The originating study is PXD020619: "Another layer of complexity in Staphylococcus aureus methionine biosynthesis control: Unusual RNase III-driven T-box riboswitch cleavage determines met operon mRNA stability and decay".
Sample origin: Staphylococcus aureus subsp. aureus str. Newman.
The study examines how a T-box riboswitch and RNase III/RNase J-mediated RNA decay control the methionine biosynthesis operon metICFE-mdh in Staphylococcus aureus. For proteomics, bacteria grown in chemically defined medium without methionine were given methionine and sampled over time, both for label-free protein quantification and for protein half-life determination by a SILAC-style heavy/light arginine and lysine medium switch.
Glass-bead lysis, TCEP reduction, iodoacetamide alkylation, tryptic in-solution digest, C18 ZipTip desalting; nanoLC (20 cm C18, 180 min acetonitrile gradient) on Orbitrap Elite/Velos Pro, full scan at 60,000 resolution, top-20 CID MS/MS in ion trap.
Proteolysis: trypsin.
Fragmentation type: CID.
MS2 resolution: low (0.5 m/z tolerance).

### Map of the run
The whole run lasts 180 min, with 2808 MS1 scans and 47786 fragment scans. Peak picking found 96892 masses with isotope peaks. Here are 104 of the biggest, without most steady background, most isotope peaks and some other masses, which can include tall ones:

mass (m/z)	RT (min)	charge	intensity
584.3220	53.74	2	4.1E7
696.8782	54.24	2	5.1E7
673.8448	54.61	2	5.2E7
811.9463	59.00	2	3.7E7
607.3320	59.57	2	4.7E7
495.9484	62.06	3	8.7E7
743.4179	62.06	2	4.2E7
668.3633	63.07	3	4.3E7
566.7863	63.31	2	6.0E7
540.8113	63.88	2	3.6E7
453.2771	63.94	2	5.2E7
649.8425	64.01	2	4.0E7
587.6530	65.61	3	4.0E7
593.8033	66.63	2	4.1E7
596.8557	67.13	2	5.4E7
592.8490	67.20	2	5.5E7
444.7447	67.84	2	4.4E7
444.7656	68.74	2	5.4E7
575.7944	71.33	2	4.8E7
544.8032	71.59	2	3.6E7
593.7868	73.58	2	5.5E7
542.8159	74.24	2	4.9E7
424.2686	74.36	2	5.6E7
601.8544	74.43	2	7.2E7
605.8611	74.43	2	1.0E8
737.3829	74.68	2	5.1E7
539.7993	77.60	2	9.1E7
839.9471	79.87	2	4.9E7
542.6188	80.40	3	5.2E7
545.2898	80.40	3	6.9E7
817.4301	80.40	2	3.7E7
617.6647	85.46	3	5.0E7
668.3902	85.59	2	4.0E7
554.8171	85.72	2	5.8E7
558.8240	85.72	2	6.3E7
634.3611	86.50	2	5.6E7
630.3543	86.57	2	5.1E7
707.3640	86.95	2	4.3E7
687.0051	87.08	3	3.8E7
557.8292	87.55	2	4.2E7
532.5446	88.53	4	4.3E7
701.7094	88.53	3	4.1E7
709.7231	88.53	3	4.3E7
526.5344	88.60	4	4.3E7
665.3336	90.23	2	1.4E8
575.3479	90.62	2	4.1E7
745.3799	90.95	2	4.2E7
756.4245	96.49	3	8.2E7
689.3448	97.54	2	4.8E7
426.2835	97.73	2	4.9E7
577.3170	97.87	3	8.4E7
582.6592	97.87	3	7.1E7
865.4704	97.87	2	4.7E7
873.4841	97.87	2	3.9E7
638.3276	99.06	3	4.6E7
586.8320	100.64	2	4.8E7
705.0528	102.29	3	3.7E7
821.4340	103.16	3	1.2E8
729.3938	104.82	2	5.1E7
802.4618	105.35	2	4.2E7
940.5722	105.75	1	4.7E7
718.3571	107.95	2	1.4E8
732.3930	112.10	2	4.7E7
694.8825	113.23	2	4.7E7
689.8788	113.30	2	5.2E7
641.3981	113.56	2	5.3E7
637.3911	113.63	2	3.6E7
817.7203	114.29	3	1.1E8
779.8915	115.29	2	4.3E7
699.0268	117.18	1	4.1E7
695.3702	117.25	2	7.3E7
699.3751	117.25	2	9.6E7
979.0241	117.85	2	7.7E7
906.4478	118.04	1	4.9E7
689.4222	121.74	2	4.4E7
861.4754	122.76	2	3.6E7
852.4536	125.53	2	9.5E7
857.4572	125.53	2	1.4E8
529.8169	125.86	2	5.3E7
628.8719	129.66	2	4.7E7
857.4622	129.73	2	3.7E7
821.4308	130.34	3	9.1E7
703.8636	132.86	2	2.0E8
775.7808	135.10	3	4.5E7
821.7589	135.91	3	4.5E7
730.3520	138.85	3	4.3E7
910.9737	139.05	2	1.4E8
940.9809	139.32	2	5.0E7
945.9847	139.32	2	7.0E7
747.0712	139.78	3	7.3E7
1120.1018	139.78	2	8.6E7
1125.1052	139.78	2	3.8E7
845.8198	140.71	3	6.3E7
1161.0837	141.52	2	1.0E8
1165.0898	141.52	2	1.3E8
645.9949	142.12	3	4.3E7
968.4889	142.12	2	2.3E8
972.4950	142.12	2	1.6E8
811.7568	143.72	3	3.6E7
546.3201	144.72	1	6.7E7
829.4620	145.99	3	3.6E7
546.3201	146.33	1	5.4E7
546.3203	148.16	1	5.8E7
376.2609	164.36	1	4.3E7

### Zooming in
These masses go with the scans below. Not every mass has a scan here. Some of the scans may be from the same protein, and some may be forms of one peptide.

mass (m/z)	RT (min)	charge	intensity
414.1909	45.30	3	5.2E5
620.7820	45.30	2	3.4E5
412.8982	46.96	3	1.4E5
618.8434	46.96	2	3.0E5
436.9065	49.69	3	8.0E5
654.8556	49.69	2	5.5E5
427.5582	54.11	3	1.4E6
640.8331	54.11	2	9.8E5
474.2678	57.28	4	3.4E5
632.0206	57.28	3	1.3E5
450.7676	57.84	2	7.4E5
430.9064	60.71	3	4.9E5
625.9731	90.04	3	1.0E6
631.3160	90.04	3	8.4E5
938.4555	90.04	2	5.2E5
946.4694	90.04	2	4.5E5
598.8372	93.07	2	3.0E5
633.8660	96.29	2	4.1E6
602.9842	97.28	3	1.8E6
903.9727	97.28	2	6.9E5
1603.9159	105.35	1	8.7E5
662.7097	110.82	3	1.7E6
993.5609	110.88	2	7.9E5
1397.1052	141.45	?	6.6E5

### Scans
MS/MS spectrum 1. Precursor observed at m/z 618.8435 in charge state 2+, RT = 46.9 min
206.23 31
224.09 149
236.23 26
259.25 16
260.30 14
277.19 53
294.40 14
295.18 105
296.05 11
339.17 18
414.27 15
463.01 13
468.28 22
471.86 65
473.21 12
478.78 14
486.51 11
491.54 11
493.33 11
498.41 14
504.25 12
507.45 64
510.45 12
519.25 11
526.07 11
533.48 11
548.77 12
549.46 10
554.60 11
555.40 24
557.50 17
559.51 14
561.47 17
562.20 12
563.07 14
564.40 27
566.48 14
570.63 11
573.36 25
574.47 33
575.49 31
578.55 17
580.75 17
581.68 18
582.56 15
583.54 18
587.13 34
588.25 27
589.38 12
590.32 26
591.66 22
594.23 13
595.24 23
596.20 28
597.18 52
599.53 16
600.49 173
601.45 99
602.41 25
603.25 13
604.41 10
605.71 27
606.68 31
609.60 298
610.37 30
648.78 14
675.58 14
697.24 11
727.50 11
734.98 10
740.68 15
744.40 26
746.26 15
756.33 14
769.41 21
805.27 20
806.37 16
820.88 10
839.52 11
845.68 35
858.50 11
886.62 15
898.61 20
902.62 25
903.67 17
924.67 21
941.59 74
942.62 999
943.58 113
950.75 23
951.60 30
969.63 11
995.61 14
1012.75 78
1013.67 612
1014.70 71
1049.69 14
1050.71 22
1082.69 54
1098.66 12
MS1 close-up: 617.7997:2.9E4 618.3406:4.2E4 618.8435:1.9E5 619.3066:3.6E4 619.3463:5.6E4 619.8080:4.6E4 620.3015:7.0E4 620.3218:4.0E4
Assignment: SK(+8)APTFEEALK(+8)
Probability correct: 99%
Fragment ions:
m/z 468.28: y4
m/z 744.40: y6
m/z 845.68: y7
m/z 942.62: y8
m/z 471.86: y8²⁺
m/z 1013.67: y9
m/z 507.45: y9²⁺
m/z 224.09: b2
m/z 295.18: b3
m/z 769.41: b7
m/z 1082.69: b10
m/z 924.67: y8-H2O
m/z 206.23: b2-H2O
m/z 277.19: b3-H2O
m/z 951.60: b9-H2O
m/z 941.59: a9
m/z 609.60: parent-H2O²⁺
m/z 943.58: y8 M+1
m/z 1014.70: y9 M+1

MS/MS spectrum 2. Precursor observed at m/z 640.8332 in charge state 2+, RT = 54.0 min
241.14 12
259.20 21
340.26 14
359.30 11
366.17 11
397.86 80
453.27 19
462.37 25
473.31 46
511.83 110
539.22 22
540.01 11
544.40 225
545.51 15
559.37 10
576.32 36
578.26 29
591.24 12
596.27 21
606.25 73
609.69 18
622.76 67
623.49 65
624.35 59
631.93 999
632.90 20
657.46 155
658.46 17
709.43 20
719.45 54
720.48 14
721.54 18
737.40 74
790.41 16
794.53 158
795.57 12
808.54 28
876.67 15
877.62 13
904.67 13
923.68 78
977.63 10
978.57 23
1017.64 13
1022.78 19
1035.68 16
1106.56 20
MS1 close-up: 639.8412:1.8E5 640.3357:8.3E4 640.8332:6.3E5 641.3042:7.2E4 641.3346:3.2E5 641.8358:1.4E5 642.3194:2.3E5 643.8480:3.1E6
Assignment: EEVEHIANLAR
Probability correct: 99%
Fragment ions:
m/z 359.30: y3
m/z 473.31: y4
m/z 544.40: y5
m/z 657.46: y6
m/z 794.53: y7
m/z 397.86: y7²⁺
m/z 923.68: y8
m/z 462.37: y8²⁺
m/z 511.83: y9²⁺
m/z 576.32: y10²⁺
m/z 259.20: b2
m/z 624.35: b5
m/z 737.40: b6
m/z 808.54: b7
m/z 1106.56: b10
m/z 606.25: b5-H2O
m/z 719.45: b6-H2O
m/z 596.27: a5
m/z 709.43: a6
m/z 631.93: parent-H2O²⁺
m/z 545.51: y5 M+1
m/z 658.46: y6 M+1
m/z 720.48: b6-H2O M+1
m/z 795.57: y7 M+1

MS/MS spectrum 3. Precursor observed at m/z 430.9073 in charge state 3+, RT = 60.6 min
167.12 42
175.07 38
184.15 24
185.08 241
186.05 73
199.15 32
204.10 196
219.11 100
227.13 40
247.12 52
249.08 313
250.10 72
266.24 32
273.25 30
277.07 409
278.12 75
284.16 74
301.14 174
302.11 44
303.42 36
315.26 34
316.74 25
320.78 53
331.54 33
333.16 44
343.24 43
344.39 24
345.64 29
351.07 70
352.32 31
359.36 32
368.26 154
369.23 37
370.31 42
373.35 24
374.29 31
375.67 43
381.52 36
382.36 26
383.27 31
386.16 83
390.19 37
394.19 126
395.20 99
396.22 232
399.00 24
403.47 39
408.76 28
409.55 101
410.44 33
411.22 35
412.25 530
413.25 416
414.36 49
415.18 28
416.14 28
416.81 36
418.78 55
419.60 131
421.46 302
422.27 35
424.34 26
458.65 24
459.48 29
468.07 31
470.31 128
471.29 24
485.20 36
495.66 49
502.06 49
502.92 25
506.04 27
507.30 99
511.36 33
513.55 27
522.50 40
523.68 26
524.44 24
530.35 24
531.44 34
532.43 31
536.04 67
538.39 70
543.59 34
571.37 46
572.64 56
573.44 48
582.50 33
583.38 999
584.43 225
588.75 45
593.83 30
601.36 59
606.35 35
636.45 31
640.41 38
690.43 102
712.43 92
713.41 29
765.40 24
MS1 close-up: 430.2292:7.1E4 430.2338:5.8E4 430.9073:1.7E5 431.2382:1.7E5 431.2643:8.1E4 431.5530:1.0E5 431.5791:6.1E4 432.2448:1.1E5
Assignment: unassigned

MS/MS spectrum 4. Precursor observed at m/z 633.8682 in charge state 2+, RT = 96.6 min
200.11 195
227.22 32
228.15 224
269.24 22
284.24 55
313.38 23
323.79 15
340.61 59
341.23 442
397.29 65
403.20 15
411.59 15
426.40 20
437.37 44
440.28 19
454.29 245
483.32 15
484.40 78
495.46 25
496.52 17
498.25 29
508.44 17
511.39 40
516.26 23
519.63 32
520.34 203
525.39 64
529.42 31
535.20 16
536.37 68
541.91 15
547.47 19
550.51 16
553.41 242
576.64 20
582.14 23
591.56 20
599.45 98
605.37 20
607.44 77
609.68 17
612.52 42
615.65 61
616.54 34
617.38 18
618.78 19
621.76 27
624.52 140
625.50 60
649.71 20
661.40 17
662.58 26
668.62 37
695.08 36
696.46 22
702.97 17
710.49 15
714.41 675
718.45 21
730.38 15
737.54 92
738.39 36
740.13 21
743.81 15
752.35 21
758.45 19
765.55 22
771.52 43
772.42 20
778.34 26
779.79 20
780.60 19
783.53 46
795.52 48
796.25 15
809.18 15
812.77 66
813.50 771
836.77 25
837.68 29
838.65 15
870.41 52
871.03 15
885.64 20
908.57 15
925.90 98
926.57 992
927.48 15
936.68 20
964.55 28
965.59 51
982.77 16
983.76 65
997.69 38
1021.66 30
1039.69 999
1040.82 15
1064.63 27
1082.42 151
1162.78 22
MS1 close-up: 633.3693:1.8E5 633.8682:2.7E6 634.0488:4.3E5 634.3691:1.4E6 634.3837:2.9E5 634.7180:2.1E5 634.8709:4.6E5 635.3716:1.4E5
Assignment: NIILVDDSIVR(+10)
Probability correct: 99%
Fragment ions:
m/z 284.24: y2
m/z 397.29: y3
m/z 484.40: y4
m/z 599.45: y5
m/z 714.41: y6
m/z 813.50: y7
m/z 926.57: y8
m/z 1039.69: y9
m/z 520.34: y9²⁺
m/z 228.15: b2
m/z 341.23: b3
m/z 454.29: b4
m/z 553.41: b5
m/z 783.53: b7
m/z 870.41: b8
m/z 696.46: y6-H2O
m/z 795.52: y7-H2O
m/z 1021.66: y9-H2O
m/z 437.37: b4-NH3
m/z 536.37: b5-NH3
m/z 765.55: b7-H2O
m/z 965.59: b9-H2O
m/z 1064.63: b10-H2O
m/z 200.11: a2
m/z 426.40: a4
m/z 525.39: a5
m/z 927.48: y8 M+1
m/z 1040.82: y9 M+1

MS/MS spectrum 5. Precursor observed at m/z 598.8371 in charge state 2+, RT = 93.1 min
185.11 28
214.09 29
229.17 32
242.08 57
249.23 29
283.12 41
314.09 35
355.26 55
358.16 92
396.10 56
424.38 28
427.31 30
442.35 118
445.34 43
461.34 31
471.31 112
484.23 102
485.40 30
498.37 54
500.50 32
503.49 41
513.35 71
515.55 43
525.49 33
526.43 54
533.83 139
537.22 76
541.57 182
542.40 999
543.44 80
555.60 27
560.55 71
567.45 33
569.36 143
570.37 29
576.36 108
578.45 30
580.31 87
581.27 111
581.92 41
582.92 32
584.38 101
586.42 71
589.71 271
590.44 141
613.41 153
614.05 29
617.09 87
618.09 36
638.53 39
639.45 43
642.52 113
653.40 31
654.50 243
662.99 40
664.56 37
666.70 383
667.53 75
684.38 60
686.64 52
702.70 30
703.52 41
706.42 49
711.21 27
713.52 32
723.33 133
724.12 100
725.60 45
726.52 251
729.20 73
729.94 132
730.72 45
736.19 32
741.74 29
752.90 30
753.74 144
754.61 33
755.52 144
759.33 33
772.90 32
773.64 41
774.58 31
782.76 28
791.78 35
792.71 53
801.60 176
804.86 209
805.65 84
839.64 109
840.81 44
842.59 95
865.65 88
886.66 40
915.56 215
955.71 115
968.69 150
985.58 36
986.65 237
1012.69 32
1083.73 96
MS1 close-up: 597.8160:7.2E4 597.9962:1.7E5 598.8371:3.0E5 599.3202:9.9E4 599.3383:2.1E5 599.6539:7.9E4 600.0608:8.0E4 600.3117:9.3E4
Assignment: LPANFLNLER(+10)
Probability correct: 99%
Fragment ions:
m/z 427.31: y3
m/z 654.50: y5
m/z 801.60: y6
m/z 915.56: y7
m/z 986.65: y8
m/z 1083.73: y9
m/z 542.40: y9²⁺
m/z 543.44: b5
m/z 1012.69: b9
m/z 526.43: b5-NH3
m/z 638.53: b6-H2O
m/z 639.45: b6-NH3
m/z 865.65: b8-H2O

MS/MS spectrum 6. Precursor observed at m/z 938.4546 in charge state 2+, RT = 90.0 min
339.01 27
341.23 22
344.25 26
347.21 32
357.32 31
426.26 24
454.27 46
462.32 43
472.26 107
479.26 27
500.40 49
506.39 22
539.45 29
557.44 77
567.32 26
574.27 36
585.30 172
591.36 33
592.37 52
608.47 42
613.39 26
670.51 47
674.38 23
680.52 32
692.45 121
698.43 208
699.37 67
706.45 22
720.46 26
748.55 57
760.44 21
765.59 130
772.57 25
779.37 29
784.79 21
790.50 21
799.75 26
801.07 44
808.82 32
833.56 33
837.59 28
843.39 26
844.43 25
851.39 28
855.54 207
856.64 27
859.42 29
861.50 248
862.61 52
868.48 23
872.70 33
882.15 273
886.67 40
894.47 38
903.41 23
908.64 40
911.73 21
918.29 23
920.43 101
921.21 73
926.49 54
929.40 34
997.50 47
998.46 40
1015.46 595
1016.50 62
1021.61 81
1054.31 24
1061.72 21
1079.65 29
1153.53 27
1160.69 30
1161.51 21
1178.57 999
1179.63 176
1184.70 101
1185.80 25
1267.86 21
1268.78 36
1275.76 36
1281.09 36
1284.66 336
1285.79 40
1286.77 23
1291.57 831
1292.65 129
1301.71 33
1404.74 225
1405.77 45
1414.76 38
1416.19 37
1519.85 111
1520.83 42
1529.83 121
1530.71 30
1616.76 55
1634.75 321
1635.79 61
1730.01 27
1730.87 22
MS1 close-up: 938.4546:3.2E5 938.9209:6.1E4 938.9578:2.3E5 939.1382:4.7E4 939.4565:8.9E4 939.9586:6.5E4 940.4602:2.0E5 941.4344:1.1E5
Assignment: IKDDILYC(cam)YTEDSIK
Probability correct: 99%
Fragment ions:
m/z 347.21: y3
m/z 462.32: y4
m/z 591.36: y5
m/z 692.45: y6
m/z 855.54: y7
m/z 1015.46: y8
m/z 1178.57: y9
m/z 1291.57: y10
m/z 1404.74: y11
m/z 1519.85: y12
m/z 760.44: y12²⁺
m/z 1634.75: y13
m/z 882.15: y14²⁺
m/z 357.32: b3
m/z 472.26: b4
m/z 585.30: b5
m/z 698.43: b6
m/z 861.50: b7
m/z 1021.61: b8
m/z 1184.70: b9
m/z 1414.76: b11
m/z 1529.83: b12
m/z 765.59: b12²⁺
m/z 674.38: y6-H2O
m/z 997.50: y8-H2O
m/z 454.27: b4-H2O
m/z 567.32: b5-H2O
m/z 680.52: b6-H2O
m/z 557.44: a5
m/z 670.51: a6
m/z 833.56: a7
m/z 699.37: b6 M+1
m/z 856.64: y7 M+1
m/z 862.61: b7 M+1
m/z 1016.50: y8 M+1
m/z 1179.63: y9 M+1
m/z 1185.80: b9 M+1
m/z 1292.65: y10 M+1
m/z 1405.77: y11 M+1
m/z 1520.83: y12 M+1
m/z 1530.71: b12 M+1
m/z 1635.79: y13 M+1

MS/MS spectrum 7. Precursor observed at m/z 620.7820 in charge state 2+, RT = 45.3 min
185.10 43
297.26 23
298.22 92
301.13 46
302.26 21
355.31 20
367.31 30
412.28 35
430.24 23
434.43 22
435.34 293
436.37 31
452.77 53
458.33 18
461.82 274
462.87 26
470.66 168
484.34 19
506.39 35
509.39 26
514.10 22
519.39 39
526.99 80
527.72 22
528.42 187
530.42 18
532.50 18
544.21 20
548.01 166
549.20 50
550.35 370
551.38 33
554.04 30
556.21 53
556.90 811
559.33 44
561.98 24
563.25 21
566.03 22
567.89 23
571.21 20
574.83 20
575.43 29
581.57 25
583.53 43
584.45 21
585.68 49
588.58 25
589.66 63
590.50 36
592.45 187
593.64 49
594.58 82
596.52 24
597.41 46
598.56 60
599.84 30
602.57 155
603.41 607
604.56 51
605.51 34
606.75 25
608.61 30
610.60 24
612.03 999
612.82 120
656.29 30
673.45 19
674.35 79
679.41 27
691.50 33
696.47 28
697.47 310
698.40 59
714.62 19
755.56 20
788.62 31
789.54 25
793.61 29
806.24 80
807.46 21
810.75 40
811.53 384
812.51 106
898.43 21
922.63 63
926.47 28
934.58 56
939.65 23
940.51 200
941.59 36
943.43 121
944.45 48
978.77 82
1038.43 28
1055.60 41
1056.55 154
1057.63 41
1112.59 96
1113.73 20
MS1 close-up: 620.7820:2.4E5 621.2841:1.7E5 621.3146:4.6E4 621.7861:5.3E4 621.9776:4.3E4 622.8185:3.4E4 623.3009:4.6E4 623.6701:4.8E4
Assignment: GAGDENFDHLR(+10)
Probability correct: 99%
Fragment ions:
m/z 185.10: y1
m/z 298.22: y2
m/z 435.34: y3
m/z 550.35: y4
m/z 697.47: y5
m/z 811.53: y6
m/z 940.51: y7
m/z 470.66: y7²⁺
m/z 1055.60: y8
m/z 528.42: y8²⁺
m/z 1112.59: y9
m/z 556.90: y9²⁺
m/z 592.45: y10²⁺
m/z 301.13: b4
m/z 430.24: b5
m/z 544.21: b6
m/z 806.24: b8
m/z 943.43: b9
m/z 1056.55: b10
m/z 679.41: y5-H2O
m/z 461.82: y7-H2O²⁺
m/z 548.01: y9-H2O²⁺
m/z 412.28: b5-H2O
m/z 674.35: b7-NH3
m/z 926.47: b9-NH3
m/z 612.03: parent-H2O²⁺
m/z 436.37: y3 M+1
m/z 551.38: y4 M+1
m/z 698.40: y5 M+1
m/z 812.51: y6 M+1
m/z 941.59: y7 M+1
m/z 944.45: b9 M+1
m/z 1057.63: b10 M+1
m/z 1113.73: y9 M+1

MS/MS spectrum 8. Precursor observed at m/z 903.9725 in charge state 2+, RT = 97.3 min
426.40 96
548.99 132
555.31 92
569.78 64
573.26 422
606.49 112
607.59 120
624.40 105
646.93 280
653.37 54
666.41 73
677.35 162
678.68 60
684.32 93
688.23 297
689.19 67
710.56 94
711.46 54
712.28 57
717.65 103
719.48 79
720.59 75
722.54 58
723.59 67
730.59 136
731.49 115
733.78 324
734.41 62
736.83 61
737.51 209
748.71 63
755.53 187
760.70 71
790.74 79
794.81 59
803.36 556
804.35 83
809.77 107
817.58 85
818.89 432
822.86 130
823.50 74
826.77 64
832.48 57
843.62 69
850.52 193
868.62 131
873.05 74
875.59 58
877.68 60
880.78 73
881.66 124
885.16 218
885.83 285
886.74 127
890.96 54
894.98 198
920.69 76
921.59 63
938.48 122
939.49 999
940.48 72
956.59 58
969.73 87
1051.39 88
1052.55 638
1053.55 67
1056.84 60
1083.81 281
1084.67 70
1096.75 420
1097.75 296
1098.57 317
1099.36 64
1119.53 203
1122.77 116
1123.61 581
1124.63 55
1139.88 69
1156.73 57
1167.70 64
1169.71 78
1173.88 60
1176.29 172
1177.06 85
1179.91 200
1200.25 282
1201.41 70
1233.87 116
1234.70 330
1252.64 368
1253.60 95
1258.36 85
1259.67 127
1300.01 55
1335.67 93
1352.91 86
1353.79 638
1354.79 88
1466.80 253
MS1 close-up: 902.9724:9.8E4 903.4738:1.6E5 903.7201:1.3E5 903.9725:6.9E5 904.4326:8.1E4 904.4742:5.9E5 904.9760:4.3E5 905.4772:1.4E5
Assignment: GLGLLTEAIK(+8)DDQMER(+10)
Probability correct: 99%
Fragment ions:
m/z 573.26: y4
m/z 688.23: y5
m/z 803.36: y6
m/z 939.49: y7
m/z 1052.55: y8
m/z 1123.61: y9
m/z 1252.64: y10
m/z 1353.79: y11
m/z 677.35: y11²⁺
m/z 1466.80: y12
m/z 733.78: y12²⁺
m/z 818.89: y14²⁺
m/z 875.59: y15²⁺
m/z 684.32: b7
m/z 755.53: b8
m/z 868.62: b9
m/z 1234.70: b12
m/z 1335.67: y11-H2O
m/z 666.41: b7-H2O
m/z 737.51: b8-H2O
m/z 850.52: b9-H2O
m/z 426.40: a5
m/z 555.31: b6 or y4-H2O
m/z 894.98: parent-H2O²⁺
m/z 689.19: y5 M+1
m/z 804.35: y6 M+1
m/z 940.48: y7 M+1
m/z 1053.55: y8 M+1
m/z 1124.63: y9 M+1
m/z 1253.60: y10 M+1
m/z 1354.79: y11 M+1

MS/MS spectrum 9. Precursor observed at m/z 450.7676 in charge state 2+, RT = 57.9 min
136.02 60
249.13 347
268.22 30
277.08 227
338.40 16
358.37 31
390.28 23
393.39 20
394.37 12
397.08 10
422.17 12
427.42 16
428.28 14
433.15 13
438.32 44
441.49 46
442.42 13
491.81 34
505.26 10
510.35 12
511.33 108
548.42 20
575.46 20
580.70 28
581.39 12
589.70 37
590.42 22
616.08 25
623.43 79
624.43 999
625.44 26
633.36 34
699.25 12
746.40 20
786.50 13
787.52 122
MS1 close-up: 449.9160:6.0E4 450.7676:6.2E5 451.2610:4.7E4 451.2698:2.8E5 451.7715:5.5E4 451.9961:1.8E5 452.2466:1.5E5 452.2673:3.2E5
Assignment: LYINEIK(+8)
Probability correct: 99%
Fragment ions:
m/z 268.22: y2
m/z 511.33: y4
m/z 624.43: y5
m/z 787.52: y6
m/z 277.08: b2
m/z 390.28: b3
m/z 633.36: b5
m/z 746.40: b6
m/z 249.13: a2
m/z 136.02: imm Y
m/z 625.44: y5 M+1

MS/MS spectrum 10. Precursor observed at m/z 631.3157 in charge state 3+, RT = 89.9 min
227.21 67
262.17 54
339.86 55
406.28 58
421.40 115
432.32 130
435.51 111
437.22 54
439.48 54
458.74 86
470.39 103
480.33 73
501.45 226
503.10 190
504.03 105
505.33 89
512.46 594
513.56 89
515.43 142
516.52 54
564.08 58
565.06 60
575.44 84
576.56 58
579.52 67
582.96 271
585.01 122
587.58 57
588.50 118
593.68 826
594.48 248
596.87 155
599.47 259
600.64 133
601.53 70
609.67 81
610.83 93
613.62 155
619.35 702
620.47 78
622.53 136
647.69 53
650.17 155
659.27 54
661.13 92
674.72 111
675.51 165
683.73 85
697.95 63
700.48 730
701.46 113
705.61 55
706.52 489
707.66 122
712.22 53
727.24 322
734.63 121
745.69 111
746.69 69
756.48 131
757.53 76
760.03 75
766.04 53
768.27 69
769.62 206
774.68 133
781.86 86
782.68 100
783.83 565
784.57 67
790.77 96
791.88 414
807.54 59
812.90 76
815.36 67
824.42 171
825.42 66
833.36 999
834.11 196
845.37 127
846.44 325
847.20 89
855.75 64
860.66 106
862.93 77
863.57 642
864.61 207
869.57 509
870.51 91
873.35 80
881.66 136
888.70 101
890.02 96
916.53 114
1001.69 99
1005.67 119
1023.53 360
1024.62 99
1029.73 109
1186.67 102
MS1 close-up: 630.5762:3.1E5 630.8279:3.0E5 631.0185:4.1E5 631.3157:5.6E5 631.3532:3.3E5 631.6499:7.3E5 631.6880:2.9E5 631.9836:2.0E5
Assignment: IK(+8)DDILYC(cam)YTEDSIK(+8)
Probability correct: 99%
Fragment ions:
m/z 470.39: y4
m/z 599.47: y5
m/z 700.48: y6
m/z 863.57: y7
m/z 432.32: y7²⁺
m/z 1023.53: y8
m/z 512.46: y8²⁺
m/z 1186.67: y9
m/z 890.02: y14²⁺
m/z 480.33: b4
m/z 706.52: b6
m/z 435.51: b7²⁺
m/z 1029.73: b8
m/z 515.43: b8²⁺
m/z 596.87: b9²⁺
m/z 769.62: b12²⁺
m/z 697.95: y11-H2O²⁺
m/z 575.44: b5-H2O
m/z 860.66: b14-H2O²⁺
m/z 593.68: y9²⁺ or y14³⁺
m/z 869.57: b7 or b14²⁺
m/z 600.64: y5 M+1
m/z 701.46: y6 M+1
m/z 707.66: b6 M+1
m/z 864.61: y7 M+1
m/z 1024.62: y8 M+1

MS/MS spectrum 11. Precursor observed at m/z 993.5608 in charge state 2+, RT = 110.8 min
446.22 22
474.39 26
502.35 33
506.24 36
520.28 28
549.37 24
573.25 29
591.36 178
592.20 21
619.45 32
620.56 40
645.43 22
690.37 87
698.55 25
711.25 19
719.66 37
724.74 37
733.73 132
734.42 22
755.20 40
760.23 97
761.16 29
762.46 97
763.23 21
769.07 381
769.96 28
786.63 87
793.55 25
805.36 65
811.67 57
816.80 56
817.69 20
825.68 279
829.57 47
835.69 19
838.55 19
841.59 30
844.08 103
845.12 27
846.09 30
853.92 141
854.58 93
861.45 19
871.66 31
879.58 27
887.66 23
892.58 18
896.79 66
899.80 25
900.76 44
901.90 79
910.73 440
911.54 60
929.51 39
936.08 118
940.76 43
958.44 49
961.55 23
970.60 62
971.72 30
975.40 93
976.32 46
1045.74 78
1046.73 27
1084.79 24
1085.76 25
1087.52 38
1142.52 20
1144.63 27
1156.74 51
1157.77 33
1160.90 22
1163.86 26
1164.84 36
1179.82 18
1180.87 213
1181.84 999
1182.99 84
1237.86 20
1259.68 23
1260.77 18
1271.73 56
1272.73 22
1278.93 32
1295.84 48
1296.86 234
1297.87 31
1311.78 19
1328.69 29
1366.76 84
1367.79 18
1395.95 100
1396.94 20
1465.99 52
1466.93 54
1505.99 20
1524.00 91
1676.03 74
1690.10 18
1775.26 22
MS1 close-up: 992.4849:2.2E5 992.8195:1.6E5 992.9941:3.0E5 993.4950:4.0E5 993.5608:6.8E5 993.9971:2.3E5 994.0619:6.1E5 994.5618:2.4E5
Assignment: DALYGAVDPNAIR(+10)PLVVGK(+8)
Probability correct: 99%
Fragment ions:
m/z 620.56: y6
m/z 786.63: y7
m/z 899.80: y8
m/z 1084.79: y10
m/z 1181.84: y11
m/z 1296.86: y12
m/z 1395.95: y13
m/z 698.55: y13²⁺
m/z 1466.93: y14
m/z 1524.00: y15
m/z 762.46: y15²⁺
m/z 844.08: y16²⁺
m/z 900.76: y17²⁺
m/z 936.08: y18²⁺
m/z 520.28: b5
m/z 591.36: b6
m/z 690.37: b7
m/z 805.36: b8
m/z 1087.52: b11
m/z 1366.76: b13
m/z 1676.03: b16
m/z 1163.86: y11-H2O
m/z 1164.84: y11-NH3
m/z 1278.93: y12-H2O
m/z 1505.99: y15-H2O
m/z 502.35: b5-H2O
m/z 573.25: b6-H2O
m/z 592.20: b6 M+1
m/z 1182.99: y11 M+1
m/z 1297.87: y12 M+1
m/z 1367.79: b13 M+1
m/z 1396.94: y13 M+1

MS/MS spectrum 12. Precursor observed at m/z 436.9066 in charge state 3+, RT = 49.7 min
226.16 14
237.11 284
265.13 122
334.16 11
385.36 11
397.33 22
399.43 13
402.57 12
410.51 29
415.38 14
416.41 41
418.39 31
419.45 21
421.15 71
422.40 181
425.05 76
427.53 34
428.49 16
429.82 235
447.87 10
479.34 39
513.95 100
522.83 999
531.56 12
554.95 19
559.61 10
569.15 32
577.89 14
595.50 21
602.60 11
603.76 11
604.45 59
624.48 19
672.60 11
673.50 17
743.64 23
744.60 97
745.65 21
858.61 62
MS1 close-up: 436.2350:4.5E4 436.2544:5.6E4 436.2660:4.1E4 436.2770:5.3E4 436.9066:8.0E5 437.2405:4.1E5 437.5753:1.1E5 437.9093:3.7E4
Assignment: TYSVPNHIIEK(+8)
Probability correct: 99%
Fragment ions:
m/z 397.33: y3
m/z 858.61: y7
m/z 429.82: y7²⁺
m/z 479.34: y8²⁺
m/z 522.83: y9²⁺
m/z 604.45: y10²⁺
m/z 265.13: b2
m/z 744.60: y6-NH3
m/z 595.50: y10-H2O²⁺
m/z 237.11: a2
m/z 745.65: y6-NH3 M+1

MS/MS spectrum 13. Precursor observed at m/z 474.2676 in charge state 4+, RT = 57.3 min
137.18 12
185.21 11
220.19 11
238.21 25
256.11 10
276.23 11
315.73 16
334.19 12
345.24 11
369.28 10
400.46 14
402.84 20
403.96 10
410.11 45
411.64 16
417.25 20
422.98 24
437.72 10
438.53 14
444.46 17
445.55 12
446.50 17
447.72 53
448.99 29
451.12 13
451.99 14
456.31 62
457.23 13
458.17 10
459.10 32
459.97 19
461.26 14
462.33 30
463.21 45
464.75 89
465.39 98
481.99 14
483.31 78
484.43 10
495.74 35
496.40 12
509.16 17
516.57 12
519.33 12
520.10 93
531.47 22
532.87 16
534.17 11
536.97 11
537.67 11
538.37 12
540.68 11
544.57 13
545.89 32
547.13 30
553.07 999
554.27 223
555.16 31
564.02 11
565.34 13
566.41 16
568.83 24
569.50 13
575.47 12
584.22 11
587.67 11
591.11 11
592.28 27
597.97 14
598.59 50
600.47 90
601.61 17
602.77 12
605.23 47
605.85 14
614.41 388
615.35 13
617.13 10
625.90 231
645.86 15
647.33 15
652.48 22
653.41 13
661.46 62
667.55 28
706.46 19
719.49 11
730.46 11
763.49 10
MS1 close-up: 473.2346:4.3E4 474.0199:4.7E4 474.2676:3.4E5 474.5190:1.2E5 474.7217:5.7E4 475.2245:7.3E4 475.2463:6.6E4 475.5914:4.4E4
Assignment: TK(+8)VTR(+10)EEVEHIANLAR(+10)
Probability correct: 99%
Fragment ions:
m/z 483.31: y4
m/z 667.55: y6
m/z 520.10: y13³⁺
m/z 553.07: y14³⁺
m/z 545.89: b9²⁺
m/z 614.41: b10²⁺
m/z 465.39: y4-H2O or b12-H2O³⁺
m/z 484.43: y4 M+1

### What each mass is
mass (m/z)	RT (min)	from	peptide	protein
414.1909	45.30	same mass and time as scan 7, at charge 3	GAGDENFDHLR(+10)	NWMN_0638
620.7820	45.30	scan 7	GAGDENFDHLR(+10)	NWMN_0638
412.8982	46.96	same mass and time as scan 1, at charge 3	SK(+8)APTFEEALK(+8)	purF
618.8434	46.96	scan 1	SK(+8)APTFEEALK(+8)	purF
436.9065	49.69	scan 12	TYSVPNHIIEK(+8)	NWMN_0638
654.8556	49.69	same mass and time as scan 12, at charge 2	TYSVPNHIIEK(+8)	NWMN_0638
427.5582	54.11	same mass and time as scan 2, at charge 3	EEVEHIANLAR	gatC
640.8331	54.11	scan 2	EEVEHIANLAR	gatC
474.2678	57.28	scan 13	TK(+8)VTR(+10)EEVEHIANLAR(+10)	gatC
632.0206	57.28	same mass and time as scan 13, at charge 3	TK(+8)VTR(+10)EEVEHIANLAR(+10)	gatC
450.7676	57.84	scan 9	LYINEIK(+8)	NWMN_0875 (or a close relative)
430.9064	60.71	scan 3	not assigned	-
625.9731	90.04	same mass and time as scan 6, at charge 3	IKDDILYC(cam)YTEDSIK	NWMN_0875 (or a close relative)
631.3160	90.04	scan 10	IK(+8)DDILYC(cam)YTEDSIK(+8)	NWMN_0875 (or a close relative)
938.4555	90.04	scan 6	IKDDILYC(cam)YTEDSIK	NWMN_0875 (or a close relative)
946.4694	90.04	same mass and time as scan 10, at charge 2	IK(+8)DDILYC(cam)YTEDSIK(+8)	NWMN_0875 (or a close relative)
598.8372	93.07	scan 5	LPANFLNLER(+10)	dagK
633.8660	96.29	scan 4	NIILVDDSIVR(+10)	purF
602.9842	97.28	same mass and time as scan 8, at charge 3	GLGLLTEAIK(+8)DDQMER(+10)	a variant or close relative of purF
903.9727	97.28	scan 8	GLGLLTEAIK(+8)DDQMER(+10)	a variant or close relative of purF
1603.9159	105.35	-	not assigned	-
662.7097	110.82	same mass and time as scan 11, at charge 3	DALYGAVDPNAIR(+10)PLVVGK(+8)	purF
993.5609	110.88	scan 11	DALYGAVDPNAIR(+10)PLVVGK(+8)	purF
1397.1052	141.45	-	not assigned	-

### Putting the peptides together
- Scans 1, 4, 8 and 11: 4 peptides of Amidophosphoribosyltransferase (purF, P65831) or of its close relatives.
- Scans 2 and 13: 2 peptides of Aspartyl/glutamyl-tRNA(Asn/Gln) amidotransferase subunit C (gatC, A6QIC9). These scans cover residues 2-17 of its 100 residues.
- Scans 6, 9 and 10: 2 peptides of UPF0738 protein NWMN_0875 (NWMN_0875, A6QFL5). These scans cover residues 3-24 of its 115 residues. Each could also come from a close relative.
- Scans 7 and 12: 2 peptides of Probable transcriptional regulatory protein NWMN_0638 (NWMN_0638, A6QEX8). These scans cover residues 56-66 and 73-83 of its 238 residues.